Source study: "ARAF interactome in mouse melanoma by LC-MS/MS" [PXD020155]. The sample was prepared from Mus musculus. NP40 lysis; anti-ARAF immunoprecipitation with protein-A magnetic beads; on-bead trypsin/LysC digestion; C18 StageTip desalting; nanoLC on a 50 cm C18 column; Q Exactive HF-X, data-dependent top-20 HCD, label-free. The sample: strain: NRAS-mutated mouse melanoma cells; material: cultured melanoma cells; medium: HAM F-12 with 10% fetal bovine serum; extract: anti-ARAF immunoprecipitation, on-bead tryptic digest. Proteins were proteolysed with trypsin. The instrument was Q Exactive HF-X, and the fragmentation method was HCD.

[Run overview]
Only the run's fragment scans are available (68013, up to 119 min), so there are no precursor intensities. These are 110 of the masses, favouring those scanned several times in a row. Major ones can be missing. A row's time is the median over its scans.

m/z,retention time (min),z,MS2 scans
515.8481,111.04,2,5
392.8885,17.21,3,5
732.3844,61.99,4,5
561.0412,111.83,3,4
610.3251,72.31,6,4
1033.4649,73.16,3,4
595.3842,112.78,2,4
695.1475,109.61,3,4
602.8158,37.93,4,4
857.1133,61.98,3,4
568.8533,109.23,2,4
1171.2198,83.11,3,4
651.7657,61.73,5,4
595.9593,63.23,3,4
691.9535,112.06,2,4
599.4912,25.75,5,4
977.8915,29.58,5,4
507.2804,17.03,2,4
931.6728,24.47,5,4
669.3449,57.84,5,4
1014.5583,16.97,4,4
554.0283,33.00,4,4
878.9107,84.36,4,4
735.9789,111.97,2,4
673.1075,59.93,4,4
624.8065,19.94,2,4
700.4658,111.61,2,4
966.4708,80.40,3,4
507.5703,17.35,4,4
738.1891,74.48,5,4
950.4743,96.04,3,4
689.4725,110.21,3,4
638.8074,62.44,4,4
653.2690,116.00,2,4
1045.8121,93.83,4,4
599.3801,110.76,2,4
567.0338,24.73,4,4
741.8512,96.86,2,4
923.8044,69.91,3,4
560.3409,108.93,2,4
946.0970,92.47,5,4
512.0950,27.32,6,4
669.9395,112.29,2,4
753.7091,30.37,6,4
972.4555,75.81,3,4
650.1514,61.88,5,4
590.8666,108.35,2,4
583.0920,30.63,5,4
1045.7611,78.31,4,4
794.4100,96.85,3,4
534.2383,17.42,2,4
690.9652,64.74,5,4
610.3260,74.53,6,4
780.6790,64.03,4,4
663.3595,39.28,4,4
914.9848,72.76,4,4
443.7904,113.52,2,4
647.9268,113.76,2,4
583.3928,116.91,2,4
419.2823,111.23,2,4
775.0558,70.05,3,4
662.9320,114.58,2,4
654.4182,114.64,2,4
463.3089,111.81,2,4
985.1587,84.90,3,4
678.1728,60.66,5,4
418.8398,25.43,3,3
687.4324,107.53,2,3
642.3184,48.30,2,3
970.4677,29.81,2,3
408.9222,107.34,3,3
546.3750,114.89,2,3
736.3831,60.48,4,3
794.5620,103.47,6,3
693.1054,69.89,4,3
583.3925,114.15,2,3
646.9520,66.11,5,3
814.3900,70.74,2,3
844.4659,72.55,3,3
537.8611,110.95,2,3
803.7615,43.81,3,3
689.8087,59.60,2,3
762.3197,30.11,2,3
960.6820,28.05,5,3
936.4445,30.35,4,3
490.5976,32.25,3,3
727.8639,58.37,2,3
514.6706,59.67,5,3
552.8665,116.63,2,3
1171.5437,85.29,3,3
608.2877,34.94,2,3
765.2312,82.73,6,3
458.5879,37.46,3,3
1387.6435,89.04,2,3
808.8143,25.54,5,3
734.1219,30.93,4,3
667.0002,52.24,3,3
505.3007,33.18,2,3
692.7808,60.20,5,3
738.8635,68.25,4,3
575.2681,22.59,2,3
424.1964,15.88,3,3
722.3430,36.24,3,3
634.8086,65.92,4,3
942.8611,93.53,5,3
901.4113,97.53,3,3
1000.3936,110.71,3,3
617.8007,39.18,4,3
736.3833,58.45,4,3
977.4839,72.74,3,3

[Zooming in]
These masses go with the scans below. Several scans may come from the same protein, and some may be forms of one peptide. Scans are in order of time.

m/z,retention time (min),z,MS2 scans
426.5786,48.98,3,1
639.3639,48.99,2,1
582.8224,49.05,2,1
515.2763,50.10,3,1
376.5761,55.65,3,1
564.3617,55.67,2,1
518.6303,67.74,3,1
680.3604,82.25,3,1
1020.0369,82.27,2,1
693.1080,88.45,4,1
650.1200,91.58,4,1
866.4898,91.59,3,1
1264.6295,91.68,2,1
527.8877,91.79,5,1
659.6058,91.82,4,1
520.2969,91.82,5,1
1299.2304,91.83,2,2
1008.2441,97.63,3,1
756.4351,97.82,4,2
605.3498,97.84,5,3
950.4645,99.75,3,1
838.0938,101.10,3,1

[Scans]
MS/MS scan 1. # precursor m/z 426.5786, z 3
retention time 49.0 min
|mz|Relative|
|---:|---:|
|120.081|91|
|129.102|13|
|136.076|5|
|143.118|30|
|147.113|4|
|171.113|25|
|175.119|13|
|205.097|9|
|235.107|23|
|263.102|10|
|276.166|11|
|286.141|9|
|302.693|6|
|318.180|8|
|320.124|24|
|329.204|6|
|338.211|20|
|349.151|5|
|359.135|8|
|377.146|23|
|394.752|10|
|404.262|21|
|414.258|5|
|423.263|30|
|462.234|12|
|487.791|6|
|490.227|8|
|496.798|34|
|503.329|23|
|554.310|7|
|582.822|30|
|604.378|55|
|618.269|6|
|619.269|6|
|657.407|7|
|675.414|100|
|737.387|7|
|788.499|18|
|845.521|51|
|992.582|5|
Assignments: y(1) at 175.119, y(2) at 276.166, y(3) at 404.262, y(4) at 503.329, y(5) at 604.378, y(5)++ at 302.693, y(6) at 675.414, y(6)++ at 338.211, y(7) at 788.499, y(7)++ at 394.752, y(8) at 845.521, y(8)++ at 423.263, y(9) at 992.582, y(9)++ at 496.798, y(10)++ at 554.310, y(11)++ at 582.822, b(2) at 171.113, b(3) at 286.141, b(5) at 490.227, y(6)-H2O at 657.407, y(6)-H2O++ at 329.204, y(8)-H2O++ at 414.258, y(9)-H2O++ at 487.791, a(2) at 143.118, a(5) at 462.234, int. FG at 205.097, int. DF-CO at 235.107, int. DF at 263.102, int. FGL at 318.180, int. GDF at 320.124, int. GDFG at 377.146, Imm-F at 120.081
Possible sequences:
#1 IGDFGLATVKTR [99%]
Source protein: Serine/threonine-protein kinase A-Raf (Araf, P04627)

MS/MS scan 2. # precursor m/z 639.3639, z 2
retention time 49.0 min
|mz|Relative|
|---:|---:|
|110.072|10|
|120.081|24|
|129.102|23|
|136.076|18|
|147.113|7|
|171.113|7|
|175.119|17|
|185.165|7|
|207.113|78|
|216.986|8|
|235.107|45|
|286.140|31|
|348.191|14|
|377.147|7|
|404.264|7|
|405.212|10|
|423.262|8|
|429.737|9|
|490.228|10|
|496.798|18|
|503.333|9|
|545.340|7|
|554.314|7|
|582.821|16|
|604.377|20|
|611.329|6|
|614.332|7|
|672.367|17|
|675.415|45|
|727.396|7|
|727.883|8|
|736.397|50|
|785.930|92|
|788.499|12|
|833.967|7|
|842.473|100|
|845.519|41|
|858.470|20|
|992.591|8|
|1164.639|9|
The same neutral mass as scan 1, at another charge and at about the same time. Shared peaks include scan 1's y(6), y(7), y(8), y(8)++, y(9), y(9)++, y(10)++ and y(11)++.
Assignments: y(1) at 175.119, y(3) at 404.264, y(4) at 503.333, y(5) at 604.377, y(6) at 675.415, y(7) at 788.499, y(8) at 845.519, y(8)++ at 423.262, y(9) at 992.591, y(9)++ at 496.798, y(10)++ at 554.314, y(11) at 1164.639, y(11)++ at 582.821, b(2) at 171.113, b(3) at 286.140, b(5) at 490.228, int. GDFG at 377.147, Imm-F at 120.081
Possible sequences:
#1 IGDFGLATVKTR [99%]
Source protein: Serine/threonine-protein kinase A-Raf (Araf, P04627)

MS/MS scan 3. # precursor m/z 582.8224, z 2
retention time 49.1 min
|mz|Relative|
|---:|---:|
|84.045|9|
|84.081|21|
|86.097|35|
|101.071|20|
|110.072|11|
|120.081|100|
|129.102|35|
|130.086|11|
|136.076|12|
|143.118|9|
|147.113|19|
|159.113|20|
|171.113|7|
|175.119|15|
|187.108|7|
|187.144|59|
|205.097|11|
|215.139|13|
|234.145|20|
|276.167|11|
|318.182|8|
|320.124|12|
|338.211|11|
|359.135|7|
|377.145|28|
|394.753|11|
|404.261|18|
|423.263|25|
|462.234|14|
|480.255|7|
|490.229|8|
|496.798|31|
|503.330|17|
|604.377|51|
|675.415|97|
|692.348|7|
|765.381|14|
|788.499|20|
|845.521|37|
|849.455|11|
Against scan 2, the neutral mass is about 113.08 Da lighter. Shared peaks include scan 2's y(3), y(4), y(5), y(6), y(7), y(8), y(8)++ and y(9)++. Moved by the same mass: scan 2's b(5) to 377.145 (b(4) here).
Assignments: y(1) at 175.119, y(2) at 276.167, y(3) at 404.261, y(4) at 503.330, y(5) at 604.377, y(6) at 675.415, y(6)++ at 338.211, y(7) at 788.499, y(7)++ at 394.753, y(8) at 845.521, y(8)++ at 423.263, y(9)++ at 496.798, b(3) at 320.124, b(4) at 377.145, b(5) at 490.229, b(4)-H2O at 359.135, a(5) at 462.234, int. GL-CO at 143.118, int. GL at 171.113, int. FG at 205.097, int. FGL at 318.182, Imm-K-NH3 at 84.081, Imm-L/I at 86.097, Imm-F at 120.081
Possible sequences:
#1 GDFGLATVKTR [99%]
Source protein: Serine/threonine-protein kinase A-Raf (Araf, P04627)

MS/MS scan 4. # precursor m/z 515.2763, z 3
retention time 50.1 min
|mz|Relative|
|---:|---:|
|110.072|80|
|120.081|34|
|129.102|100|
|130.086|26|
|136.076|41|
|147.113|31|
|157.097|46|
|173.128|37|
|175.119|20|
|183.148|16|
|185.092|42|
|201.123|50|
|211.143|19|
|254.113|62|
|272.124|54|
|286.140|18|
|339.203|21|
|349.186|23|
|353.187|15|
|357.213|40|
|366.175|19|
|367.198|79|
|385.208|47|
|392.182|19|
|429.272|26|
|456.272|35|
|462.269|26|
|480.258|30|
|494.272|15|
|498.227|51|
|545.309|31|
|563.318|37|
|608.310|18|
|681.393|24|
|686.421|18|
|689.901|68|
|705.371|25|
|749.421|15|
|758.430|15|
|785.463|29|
Assignments: y(1) at 175.119, y(4) at 480.258, y(5) at 608.310, y(6) at 705.371, y(6)++ at 353.187, b(3) at 456.272, b(6) at 681.393, Imm-F at 120.081
Possible sequences:
#1 RWLPAGTGPQAFSR [90%]
Source protein: Vasodilator-stimulated phosphoprotein (Vasp, P70460)

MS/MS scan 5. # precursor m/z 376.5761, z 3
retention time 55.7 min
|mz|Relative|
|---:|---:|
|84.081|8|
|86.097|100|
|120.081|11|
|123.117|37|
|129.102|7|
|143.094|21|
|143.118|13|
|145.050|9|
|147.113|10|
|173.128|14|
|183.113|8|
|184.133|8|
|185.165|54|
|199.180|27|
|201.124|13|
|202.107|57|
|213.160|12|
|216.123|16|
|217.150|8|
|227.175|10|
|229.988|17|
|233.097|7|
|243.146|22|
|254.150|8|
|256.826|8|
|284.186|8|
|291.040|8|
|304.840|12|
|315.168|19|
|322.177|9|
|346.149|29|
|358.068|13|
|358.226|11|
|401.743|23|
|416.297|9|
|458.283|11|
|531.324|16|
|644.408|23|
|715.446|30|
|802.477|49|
Assignments: y(1) at 147.113, y(3) at 416.297, y(4) at 531.324, y(5) at 644.408, y(6) at 715.446, y(6)++ at 358.226, y(7) at 802.477, y(7)++ at 401.743, y(8)++ at 458.283, b(2) at 213.160, y(1)-H2O at 129.102, a(2) at 185.165, int. LS-CO at 173.128, int. LS-H2O at 183.113, int. LL-CO at 199.180, int. LS at 201.124, int. LL at 227.175, Imm-K-NH3 at 84.081, Imm-L/I at 86.097
Possible sequences:
#1 VLLSALDRLK [99%]
Source protein: C-1-tetrahydrofolate synthase, cytoplasmic (Mthfd1, Q922D8)

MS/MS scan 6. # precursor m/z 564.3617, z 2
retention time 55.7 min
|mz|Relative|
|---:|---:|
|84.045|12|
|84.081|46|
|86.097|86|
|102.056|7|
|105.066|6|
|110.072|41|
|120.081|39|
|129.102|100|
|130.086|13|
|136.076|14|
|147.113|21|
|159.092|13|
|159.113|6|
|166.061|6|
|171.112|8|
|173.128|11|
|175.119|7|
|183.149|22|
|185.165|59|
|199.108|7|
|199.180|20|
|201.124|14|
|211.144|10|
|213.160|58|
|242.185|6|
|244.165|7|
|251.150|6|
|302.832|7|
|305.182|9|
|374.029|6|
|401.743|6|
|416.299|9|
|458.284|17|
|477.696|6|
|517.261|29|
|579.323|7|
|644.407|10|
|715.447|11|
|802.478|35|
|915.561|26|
Same neutral mass as scan 5, in a different charge state and at about the same time. Shared peaks include scan 5's b(2), y(1), y(3), y(5), y(6), y(7), y(7)++ and y(8)++.
Assignments: y(1) at 147.113, y(3) at 416.299, y(5) at 644.407, y(6) at 715.447, y(7) at 802.478, y(7)++ at 401.743, y(8) at 915.561, y(8)++ at 458.284, b(2) at 213.160, y(1)-H2O at 129.102, y(1)-NH3 at 130.086, y(2)-H2O at 242.185, a(2) at 185.165, int. LS-CO at 173.128, int. LS at 201.124, Imm-K-NH3 at 84.081, Imm-L/I at 86.097
Possible sequences:
#1 VLLSALDRLK [99%]
Source protein: C-1-tetrahydrofolate synthase, cytoplasmic (Mthfd1, Q922D8)

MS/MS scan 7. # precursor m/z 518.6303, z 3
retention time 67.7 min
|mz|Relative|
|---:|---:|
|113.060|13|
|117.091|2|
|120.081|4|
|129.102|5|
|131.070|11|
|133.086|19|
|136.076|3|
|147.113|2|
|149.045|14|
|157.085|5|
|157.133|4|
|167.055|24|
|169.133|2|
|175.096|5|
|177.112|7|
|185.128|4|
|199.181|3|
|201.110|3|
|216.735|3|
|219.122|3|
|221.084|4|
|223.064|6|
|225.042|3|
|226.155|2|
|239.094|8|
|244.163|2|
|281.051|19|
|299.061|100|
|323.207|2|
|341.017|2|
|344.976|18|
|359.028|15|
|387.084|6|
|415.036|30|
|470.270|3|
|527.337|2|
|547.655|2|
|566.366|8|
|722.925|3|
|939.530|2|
Assignments: -
Possible sequences: not identified

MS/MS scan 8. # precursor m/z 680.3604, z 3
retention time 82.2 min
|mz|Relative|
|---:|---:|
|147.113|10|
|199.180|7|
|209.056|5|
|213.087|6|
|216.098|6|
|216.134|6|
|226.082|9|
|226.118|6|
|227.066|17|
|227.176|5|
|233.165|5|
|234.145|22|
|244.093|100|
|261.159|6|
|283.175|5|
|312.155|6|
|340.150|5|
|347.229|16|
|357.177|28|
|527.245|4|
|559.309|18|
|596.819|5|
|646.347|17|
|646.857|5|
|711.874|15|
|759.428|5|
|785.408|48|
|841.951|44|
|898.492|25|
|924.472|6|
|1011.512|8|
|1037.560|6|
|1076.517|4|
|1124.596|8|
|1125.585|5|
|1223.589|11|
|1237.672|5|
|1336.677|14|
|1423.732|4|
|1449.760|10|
Assignments: y(1) at 147.113, y(2) at 234.145, y(3) at 347.229, y(5) at 559.309, y(6) at 646.347, y(7) at 759.428, y(11)++ at 596.819, y(13)++ at 711.874, y(14)++ at 785.408, y(15)++ at 841.951, y(16)++ at 898.492, b(2) at 244.093, b(3) at 357.177, y(2)-H2O at 216.134, b(2)-H2O at 226.082, b(2)-NH3 at 227.066, b(3)-NH3 at 340.150, a(2) at 216.098, int. II-CO at 199.180, int. PD at 213.087, int. II at 227.176, int. IF-CO at 233.165, int. IF at 261.159
Possible sequences:
#1 DQIIFMVGRGYLSPDLSK [99%]
Source protein: Serine/threonine-protein kinase A-Raf (Araf, P04627) (or a close relative)

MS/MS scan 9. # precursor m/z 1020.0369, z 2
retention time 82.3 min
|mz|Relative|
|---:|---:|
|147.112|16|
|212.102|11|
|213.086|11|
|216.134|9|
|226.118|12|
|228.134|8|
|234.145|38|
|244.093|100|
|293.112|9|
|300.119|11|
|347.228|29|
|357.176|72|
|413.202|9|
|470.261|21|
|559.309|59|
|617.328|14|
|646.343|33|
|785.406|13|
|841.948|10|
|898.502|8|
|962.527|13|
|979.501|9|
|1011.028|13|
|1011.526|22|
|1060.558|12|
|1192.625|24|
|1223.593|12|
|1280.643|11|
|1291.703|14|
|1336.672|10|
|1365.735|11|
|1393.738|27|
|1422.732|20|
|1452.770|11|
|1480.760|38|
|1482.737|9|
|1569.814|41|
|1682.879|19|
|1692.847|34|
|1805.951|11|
Same neutral mass as scan 8, at another charge and at about the same time. Shared peaks include scan 8's y(1), y(2), y(3), y(5), y(6), y(14)++, y(15)++ and y(16)++.
Assignments: y(1) at 147.112, y(2) at 234.145, y(3) at 347.228, y(5) at 559.309, y(6) at 646.343, y(9) at 979.501, y(11) at 1192.625, y(12) at 1291.703, y(13) at 1422.732, y(14) at 1569.814, y(14)++ at 785.406, y(15) at 1682.879, y(15)++ at 841.948, y(16)++ at 898.502, y(17)++ at 962.527, b(2) at 244.093, b(3) at 357.176, b(4) at 470.261, b(5) at 617.328, b(9) at 1060.558, b(11) at 1280.643, b(12) at 1393.738, b(13) at 1480.760, b(15) at 1692.847, y(2)-H2O at 216.134, a(12) at 1365.735, a(13) at 1452.770, prec-H2O++ at 1011.028, prec-NH3++ at 1011.526, int. PD at 213.086, int. SPD at 300.119, int. LSPD at 413.202
Possible sequences:
#1 DQIIFMVGRGYLSPDLSK [99%]
Source protein: Serine/threonine-protein kinase A-Raf (Araf, P04627) (or a close relative)

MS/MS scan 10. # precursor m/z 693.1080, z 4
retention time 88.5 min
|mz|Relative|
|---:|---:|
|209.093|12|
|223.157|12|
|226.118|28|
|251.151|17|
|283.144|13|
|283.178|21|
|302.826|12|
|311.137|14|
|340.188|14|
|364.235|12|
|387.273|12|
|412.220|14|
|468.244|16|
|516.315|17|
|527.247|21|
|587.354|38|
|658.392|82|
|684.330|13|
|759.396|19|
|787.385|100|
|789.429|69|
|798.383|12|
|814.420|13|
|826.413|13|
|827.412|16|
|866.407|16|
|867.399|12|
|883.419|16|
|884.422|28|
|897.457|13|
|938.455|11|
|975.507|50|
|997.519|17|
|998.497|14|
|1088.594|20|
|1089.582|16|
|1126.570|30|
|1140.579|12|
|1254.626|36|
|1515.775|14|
Assignments: y(3) at 387.273, y(4) at 516.315, y(5) at 587.354, y(6) at 658.392, y(7) at 789.429, y(8) at 975.507, y(9) at 1088.594, y(14) at 1515.775, b(7) at 787.385, b(9) at 997.519, b(10) at 1126.570, b(11) at 1254.626, b(8)-NH3 at 867.399, a(7) at 759.396, int. QP at 226.118, int. PLE at 340.188, int. QPLE at 468.244
Possible sequences:
#1 TRWSGAQPLEQPSGSVLWMAAEVIR [99%]
Source protein: Serine/threonine-protein kinase A-Raf (Araf, P04627)

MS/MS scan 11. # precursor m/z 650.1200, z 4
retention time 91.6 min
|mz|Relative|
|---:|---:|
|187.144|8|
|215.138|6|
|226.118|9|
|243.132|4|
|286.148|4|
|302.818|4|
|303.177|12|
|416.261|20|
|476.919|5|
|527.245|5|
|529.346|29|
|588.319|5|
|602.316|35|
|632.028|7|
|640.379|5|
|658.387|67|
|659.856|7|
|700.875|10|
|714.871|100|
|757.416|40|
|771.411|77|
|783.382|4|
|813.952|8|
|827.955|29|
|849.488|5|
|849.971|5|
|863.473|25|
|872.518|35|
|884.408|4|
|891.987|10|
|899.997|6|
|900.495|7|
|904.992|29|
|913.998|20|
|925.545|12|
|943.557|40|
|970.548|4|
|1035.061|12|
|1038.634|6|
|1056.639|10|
Assignments: y(2) at 303.177, y(3) at 416.261, y(4) at 529.346, y(5) at 658.387, y(7) at 872.518, y(8) at 943.557, y(9) at 1056.639, b(9)++ at 602.316, b(11)++ at 714.871, b(11)+++ at 476.919, b(12)++ at 771.411, b(13)++ at 827.955, b(14)++ at 863.473, b(15)++ at 913.998, b(16)++ at 970.548, b(17)++ at 1035.061, y(2)-NH3 at 286.148, y(5)-H2O at 640.379, y(8)-H2O at 925.545, y(9)-H2O at 1038.634, b(15)-H2O++ at 904.992, int. TI-CO at 187.144, int. TI at 215.138, int. PQ at 226.118, int. IE at 243.132
Possible sequences:
#1 FQREERPLFPQILATIELLQR [99%]
Source protein: Serine/threonine-protein kinase A-Raf (Araf, P04627)

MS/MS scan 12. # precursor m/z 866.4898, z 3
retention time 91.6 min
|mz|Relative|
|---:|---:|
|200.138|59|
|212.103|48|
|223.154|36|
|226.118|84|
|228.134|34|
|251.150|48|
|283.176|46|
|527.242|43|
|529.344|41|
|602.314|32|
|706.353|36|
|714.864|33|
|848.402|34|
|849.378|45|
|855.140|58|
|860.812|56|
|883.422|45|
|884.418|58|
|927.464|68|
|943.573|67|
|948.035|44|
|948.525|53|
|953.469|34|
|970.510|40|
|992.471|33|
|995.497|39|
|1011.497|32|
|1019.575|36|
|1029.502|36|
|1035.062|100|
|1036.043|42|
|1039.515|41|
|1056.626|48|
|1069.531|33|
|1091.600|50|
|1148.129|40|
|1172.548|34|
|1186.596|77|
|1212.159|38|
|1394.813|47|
Same neutral mass as scan 11, at another charge and at about the same time. Recurring here: scan 11's b(9)++, b(11)++, b(17)++, y(4), y(8) and y(9).
Assignments: y(4) at 529.344, y(8) at 943.573, y(9) at 1056.626, y(12) at 1394.813, b(9)++ at 602.314, b(11)++ at 714.864, b(17)++ at 1035.062, b(18)++ at 1091.600, b(19)++ at 1148.129, b(20)++ at 1212.159, b(8)-NH3 at 1039.515, b(9)-NH3 at 1186.596, b(11)-NH3++ at 706.353, prec-NH3+++ at 860.812
Possible sequences:
#1 FQREERPLFPQILATIELLQR [90%]
Source protein: Serine/threonine-protein kinase A-Raf (Araf, P04627)

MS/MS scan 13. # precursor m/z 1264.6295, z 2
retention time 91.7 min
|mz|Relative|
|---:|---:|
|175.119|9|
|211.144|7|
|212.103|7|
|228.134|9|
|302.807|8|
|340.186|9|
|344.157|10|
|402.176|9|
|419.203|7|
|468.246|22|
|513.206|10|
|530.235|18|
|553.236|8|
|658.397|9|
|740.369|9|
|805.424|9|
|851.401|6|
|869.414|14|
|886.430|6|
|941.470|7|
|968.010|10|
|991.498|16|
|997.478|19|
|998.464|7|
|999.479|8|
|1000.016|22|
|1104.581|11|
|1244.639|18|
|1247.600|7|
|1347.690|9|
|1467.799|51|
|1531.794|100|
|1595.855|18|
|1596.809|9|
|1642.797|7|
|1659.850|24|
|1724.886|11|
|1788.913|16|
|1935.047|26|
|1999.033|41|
Assignments: y(1) at 175.119, y(6) at 658.397, y(7) at 805.424, y(8) at 991.498, y(9) at 1104.581, y(12) at 1347.690, y(14) at 1531.794, y(15) at 1659.850, y(16) at 1788.913, y(18) at 1999.033, y(18)++ at 1000.016, b(4) at 402.176, b(5) at 530.235, b(7) at 740.369, b(8) at 869.414, b(9) at 997.478, y(14)-CH4SO at 1467.799, y(15)-CH4SO at 1595.855, y(16)-CH4SO at 1724.886, y(16)-NH3++ at 886.430, b(5)-NH3 at 513.206, b(8)-H2O at 851.401, int. PL at 211.144, int. PLE at 340.186, int. SGAQ at 344.157, int. QPLE at 468.246
Possible sequences:
#1 WSGAQPLEQPSGSVLWM[Oxidation]AAEVIR [99%]
Source protein: Serine/threonine-protein kinase A-Raf (Araf, P04627)

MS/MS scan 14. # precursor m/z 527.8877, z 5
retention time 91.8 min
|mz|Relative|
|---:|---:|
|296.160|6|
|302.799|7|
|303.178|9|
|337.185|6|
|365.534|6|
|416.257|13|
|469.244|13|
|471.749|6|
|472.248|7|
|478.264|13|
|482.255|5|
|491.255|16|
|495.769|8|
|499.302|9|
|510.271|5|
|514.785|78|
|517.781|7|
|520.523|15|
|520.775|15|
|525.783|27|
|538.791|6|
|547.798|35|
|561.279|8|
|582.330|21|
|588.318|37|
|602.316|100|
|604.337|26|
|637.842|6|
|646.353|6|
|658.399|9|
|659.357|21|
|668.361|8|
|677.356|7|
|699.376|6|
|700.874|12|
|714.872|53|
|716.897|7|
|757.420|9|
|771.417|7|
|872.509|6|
Assignments: -
Possible sequences: no reliable match

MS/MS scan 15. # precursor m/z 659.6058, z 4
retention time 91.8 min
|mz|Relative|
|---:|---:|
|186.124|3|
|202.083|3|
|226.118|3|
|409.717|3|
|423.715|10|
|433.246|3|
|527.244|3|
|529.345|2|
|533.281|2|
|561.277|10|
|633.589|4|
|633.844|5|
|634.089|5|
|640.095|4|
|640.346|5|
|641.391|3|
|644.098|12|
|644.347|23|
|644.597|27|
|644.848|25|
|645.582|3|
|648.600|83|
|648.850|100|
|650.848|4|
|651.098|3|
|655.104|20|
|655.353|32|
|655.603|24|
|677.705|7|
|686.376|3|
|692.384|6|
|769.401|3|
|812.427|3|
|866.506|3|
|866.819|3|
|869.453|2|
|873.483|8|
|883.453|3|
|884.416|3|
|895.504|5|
Assignments: -
Possible sequences: unknown

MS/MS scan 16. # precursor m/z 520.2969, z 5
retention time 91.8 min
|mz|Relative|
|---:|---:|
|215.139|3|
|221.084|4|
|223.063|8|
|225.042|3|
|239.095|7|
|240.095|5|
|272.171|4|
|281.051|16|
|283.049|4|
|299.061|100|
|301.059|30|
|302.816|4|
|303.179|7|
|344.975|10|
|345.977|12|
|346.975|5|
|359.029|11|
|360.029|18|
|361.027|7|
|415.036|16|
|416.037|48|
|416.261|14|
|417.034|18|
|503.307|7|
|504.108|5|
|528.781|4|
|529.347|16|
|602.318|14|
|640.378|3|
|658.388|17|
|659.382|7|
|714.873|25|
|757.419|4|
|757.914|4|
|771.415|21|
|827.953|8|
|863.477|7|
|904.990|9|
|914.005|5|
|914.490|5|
Same neutral mass as scan 12, in a different charge state and at about the same time. The peaks in common include that scan's b(9)++, b(11)++ and y(4).
Assignments: y(2) at 303.179, y(3) at 416.261, y(4) at 529.347, y(5) at 658.388, b(8)++ at 528.781, b(9)++ at 602.318, b(11)++ at 714.873, b(12)++ at 771.415, b(13)++ at 827.953, b(14)++ at 863.477, b(15)++ at 914.005, y(5)-H2O at 640.378, b(15)-H2O++ at 904.990
Possible sequences:
#1 FQREERPLFPQILATIELLQR [99%]
Source protein: Serine/threonine-protein kinase A-Raf (Araf, P04627)

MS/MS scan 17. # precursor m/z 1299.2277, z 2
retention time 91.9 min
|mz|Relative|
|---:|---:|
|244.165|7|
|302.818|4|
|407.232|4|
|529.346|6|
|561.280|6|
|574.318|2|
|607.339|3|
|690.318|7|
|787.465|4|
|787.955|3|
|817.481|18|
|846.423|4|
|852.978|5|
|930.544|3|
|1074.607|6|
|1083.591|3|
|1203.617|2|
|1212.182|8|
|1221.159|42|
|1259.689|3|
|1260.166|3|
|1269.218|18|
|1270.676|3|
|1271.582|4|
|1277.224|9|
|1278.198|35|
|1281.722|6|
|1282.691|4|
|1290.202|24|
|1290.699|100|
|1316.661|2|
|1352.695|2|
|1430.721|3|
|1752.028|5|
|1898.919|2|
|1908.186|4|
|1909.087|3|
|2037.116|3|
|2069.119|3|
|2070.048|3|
Assignments: y(4) at 529.346, y(15) at 1752.028, b(4) at 561.280, b(5) at 690.318, b(6) at 846.423, b(9) at 1203.617, b(17) at 2069.119, b(20)++ at 1212.182, y(18)-H2O++ at 1074.607, b(10)-H2O at 1282.691, prec-H2O++ at 1290.202, prec-NH3++ at 1290.699
Possible sequences:
#1 FQREERPLFPQILATIELLQR [90%]
Source protein: Serine/threonine-protein kinase A-Raf (Araf, P04627)

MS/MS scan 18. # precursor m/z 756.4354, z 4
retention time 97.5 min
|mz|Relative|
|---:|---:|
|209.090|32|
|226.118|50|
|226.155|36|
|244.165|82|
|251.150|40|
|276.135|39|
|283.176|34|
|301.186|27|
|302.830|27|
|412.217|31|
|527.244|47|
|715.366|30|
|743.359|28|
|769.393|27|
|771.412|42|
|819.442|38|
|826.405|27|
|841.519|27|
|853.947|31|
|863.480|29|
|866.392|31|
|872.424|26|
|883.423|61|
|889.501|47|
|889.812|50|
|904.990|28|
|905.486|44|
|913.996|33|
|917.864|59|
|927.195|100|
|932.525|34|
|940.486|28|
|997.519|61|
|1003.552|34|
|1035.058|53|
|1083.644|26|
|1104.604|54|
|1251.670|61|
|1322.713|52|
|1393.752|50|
Relative to scan 11, this peptide measures about 425.26 Da heavier. The peaks in common include scan 11's b(12)++, b(14)++, b(15)++ and b(17)++. Moved by the same mass: that scan's y(3) to 841.519 (y(7) here), y(5) to 1083.644 (y(9) here).
Assignments: y(2) at 244.165, y(7) at 841.519, y(9) at 1083.644, b(2) at 276.135, b(12)++ at 771.412, b(14)++ at 863.480, b(15)++ at 913.996, b(17)++ at 1035.058, b(22)+++ at 889.501, b(23)+++ at 927.195, y(2)-H2O at 226.155, b(13)-NH3++ at 819.442, b(15)-H2O++ at 904.990, b(15)-NH3++ at 905.486
Possible sequences:
#1 FQREERPLFPQILATIELLQRSLPK [90%]
Source protein: Serine/threonine-protein kinase A-Raf (Araf, P04627)

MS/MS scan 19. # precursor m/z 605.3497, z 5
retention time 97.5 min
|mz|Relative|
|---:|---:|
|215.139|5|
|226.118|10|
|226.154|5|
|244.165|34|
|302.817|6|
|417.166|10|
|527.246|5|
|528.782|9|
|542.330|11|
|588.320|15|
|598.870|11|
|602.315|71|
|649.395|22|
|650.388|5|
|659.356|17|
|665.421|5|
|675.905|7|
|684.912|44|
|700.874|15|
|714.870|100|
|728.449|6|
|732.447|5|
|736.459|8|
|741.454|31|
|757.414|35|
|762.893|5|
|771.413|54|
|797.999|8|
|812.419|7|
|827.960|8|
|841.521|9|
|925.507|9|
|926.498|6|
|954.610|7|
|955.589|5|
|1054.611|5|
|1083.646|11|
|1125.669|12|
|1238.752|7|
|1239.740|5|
The same neutral mass as scan 18, in a different charge state and at about the same time. Shared peaks include that scan's b(12)++, y(2), y(7) and y(9).
Assignments: y(2) at 244.165, y(7) at 841.521, y(8) at 954.610, y(9) at 1083.646, y(9)++ at 542.330, y(10)++ at 598.870, y(11)++ at 649.395, y(12)++ at 684.912, y(13)++ at 741.454, y(14)++ at 797.999, b(8)++ at 528.782, b(9)++ at 602.315, b(11)++ at 714.870, b(12)++ at 771.413, b(13)++ at 827.960, y(2)-H2O at 226.154, y(12)-H2O++ at 675.905, y(13)-H2O++ at 732.447, b(12)-NH3++ at 762.893, int. TI at 215.139, int. PQ at 226.118
Possible sequences:
#1 FQREERPLFPQILATIELLQRSLPK [99%]
Source protein: Serine/threonine-protein kinase A-Raf (Araf, P04627)

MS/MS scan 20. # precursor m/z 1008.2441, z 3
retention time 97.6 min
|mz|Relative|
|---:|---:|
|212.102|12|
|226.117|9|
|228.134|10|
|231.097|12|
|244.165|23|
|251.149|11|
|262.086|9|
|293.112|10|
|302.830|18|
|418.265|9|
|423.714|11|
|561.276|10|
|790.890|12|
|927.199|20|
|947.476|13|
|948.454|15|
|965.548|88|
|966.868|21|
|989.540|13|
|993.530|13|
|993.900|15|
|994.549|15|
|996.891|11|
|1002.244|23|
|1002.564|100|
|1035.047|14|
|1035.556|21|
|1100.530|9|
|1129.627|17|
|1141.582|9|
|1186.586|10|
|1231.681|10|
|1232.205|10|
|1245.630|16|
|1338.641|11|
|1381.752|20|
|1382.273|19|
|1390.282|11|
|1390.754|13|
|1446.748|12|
Assignments: y(2) at 244.165, b(4) at 561.276, b(6)++ at 423.714, b(23)++ at 1390.282, b(9)-NH3 at 1186.586, prec-H2O+++ at 1002.244, prec-NH3+++ at 1002.564
Possible sequences:
#1 FQREERPLFPQILATIELLQRSLPK [60%]
Source protein: Serine/threonine-protein kinase A-Raf (Araf, P04627), if the peptide is right

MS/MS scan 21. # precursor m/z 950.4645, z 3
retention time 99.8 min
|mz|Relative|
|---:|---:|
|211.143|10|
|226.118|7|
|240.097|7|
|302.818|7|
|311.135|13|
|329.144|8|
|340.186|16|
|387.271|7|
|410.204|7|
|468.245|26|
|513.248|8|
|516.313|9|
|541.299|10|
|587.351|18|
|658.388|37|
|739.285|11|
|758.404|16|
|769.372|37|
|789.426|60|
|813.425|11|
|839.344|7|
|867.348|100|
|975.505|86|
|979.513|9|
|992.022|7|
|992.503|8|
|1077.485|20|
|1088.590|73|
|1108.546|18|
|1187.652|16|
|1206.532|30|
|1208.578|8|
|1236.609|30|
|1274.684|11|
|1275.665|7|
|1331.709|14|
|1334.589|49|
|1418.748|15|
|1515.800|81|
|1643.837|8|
Compared with scan 10, this peptide measures about 79.97 Da heavier. Recurring here: that scan's y(3), y(4), y(5), y(6), y(7), y(8), y(9) and y(14). Moved by the same mass: that scan's b(7) to 867.348, b(9) to 1077.485, b(10) to 1206.532, b(11) to 1334.589.
Assignments: y(3) at 387.271, y(4) at 516.313, y(5) at 587.351, y(6) at 658.388, y(7) at 789.426, y(8) at 975.505, y(9) at 1088.590, y(10) at 1187.652, y(11) at 1274.684, y(12) at 1331.709, y(13) at 1418.748, y(14) at 1515.800, y(14)++ at 758.404, y(15) at 1643.837, y(18)++ at 992.022, b(6) at 739.285, b(7) at 867.348, b(9) at 1077.485, b(10) at 1206.532, b(11) at 1334.589, y(15)-H2O++ at 813.425, b(4)-H3PO4 at 513.248, b(7)-H3PO4 at 769.372, b(9)-H3PO4 at 979.513, b(10)-H3PO4 at 1108.546, b(11)-H3PO4 at 1236.609, int. PL at 211.143, int. QP at 226.118, int. PSGS at 329.144, int. PLE at 340.186, int. QPLE at 468.245, int. PSGSVL at 541.299
Possible sequences:
#1 TRWS[Phospho]GAQPLEQPSGSVLWMAAEVIR [85%]
#2 T[Phospho]RWSGAQPLEQPSGSVLWMAAEVIR [10%]
The peaks do not settle the modification site.
Source protein: Serine/threonine-protein kinase A-Raf (Araf, P04627)

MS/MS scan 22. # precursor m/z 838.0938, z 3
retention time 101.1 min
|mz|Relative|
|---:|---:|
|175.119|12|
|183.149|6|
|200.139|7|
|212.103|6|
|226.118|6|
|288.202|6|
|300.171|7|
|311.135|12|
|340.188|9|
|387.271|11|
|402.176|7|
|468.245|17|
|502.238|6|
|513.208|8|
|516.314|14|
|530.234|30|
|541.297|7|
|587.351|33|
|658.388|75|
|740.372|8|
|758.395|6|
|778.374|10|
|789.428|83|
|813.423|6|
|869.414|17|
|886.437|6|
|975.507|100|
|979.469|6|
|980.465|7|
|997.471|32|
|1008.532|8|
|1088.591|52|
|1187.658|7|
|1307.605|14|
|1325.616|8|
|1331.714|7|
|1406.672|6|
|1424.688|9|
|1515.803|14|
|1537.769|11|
Against scan 13, this peptide measures about 15.98 Da lighter. Shared peaks include scan 13's b(4), b(5), b(7), b(8), b(9), y(1) and y(6). Moved by the same mass: that scan's y(7) to 789.428, y(8) to 975.507, y(9) to 1088.591, y(12) to 1331.714, y(14) to 1515.803.
Assignments: y(1) at 175.119, y(2) at 288.202, y(3) at 387.271, y(4) at 516.314, y(5) at 587.351, y(6) at 658.388, y(7) at 789.428, y(8) at 975.507, y(9) at 1088.591, y(10) at 1187.658, y(12) at 1331.714, y(14) at 1515.803, y(14)++ at 758.395, b(4) at 402.176, b(5) at 530.234, b(7) at 740.372, b(8) at 869.414, b(9) at 997.471, b(13) at 1325.616, b(14) at 1424.688, b(15) at 1537.769, y(15)-H2O++ at 813.423, b(5)-NH3 at 513.208, b(9)-H2O at 979.469, b(13)-H2O at 1307.605, b(14)-H2O at 1406.672, a(5) at 502.238, int. QP at 226.118, int. LW at 300.171, int. PLE at 340.188, int. QPLE at 468.245, int. PSGSVL at 541.297, b(9)-H2O M+1 at 980.465
Possible sequences:
#1 WSGAQPLEQPSGSVLWMAAEVIR [99%]
Source protein: Serine/threonine-protein kinase A-Raf (Araf, P04627)

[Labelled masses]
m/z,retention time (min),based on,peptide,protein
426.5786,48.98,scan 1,IGDFGLATVKTR,Araf
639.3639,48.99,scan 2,IGDFGLATVKTR,Araf
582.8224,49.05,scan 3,GDFGLATVKTR,Araf
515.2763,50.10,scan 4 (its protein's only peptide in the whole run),RWLPAGTGPQAFSR,Vasp (rests on one peptide)
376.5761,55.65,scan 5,VLLSALDRLK,Mthfd1
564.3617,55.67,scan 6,VLLSALDRLK,Mthfd1
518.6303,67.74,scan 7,unknown,-
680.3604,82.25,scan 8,DQIIFMVGRGYLSPDLSK,Araf (or a close relative)
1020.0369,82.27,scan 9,DQIIFMVGRGYLSPDLSK,Araf (or a close relative)
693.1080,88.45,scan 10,TRWSGAQPLEQPSGSVLWMAAEVIR,Araf
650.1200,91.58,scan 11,FQREERPLFPQILATIELLQR,Araf
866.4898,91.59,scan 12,FQREERPLFPQILATIELLQR,Araf
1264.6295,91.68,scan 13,WSGAQPLEQPSGSVLWM[Oxidation]AAEVIR,Araf
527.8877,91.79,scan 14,unknown,-
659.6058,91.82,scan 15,unknown,-
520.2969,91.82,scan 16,FQREERPLFPQILATIELLQR,Araf
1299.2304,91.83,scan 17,FQREERPLFPQILATIELLQR,Araf
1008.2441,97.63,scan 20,FQREERPLFPQILATIELLQRSLPK (uncertain),"Araf, if the peptide is right"
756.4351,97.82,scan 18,FQREERPLFPQILATIELLQRSLPK,Araf
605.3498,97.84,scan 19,FQREERPLFPQILATIELLQRSLPK,Araf
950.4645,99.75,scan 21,TRWS[Phospho]GAQPLEQPSGSVLWMAAEVIR (site uncertain),Araf
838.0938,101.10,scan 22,WSGAQPLEQPSGSVLWMAAEVIR,Araf

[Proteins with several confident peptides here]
- Scans 1, 2, 3, 8, 9, 10, 11, 12, 13, 16, 17, 18, 19, 21 and 22: 7 peptides of Serine/threonine-protein kinase A-Raf (Araf, P04627). These scans cover residues 443-477, 514-531 and 550-574 of its 604 residues. 1 of the peptides could also come from a close relative. Scan 20 may belong here too.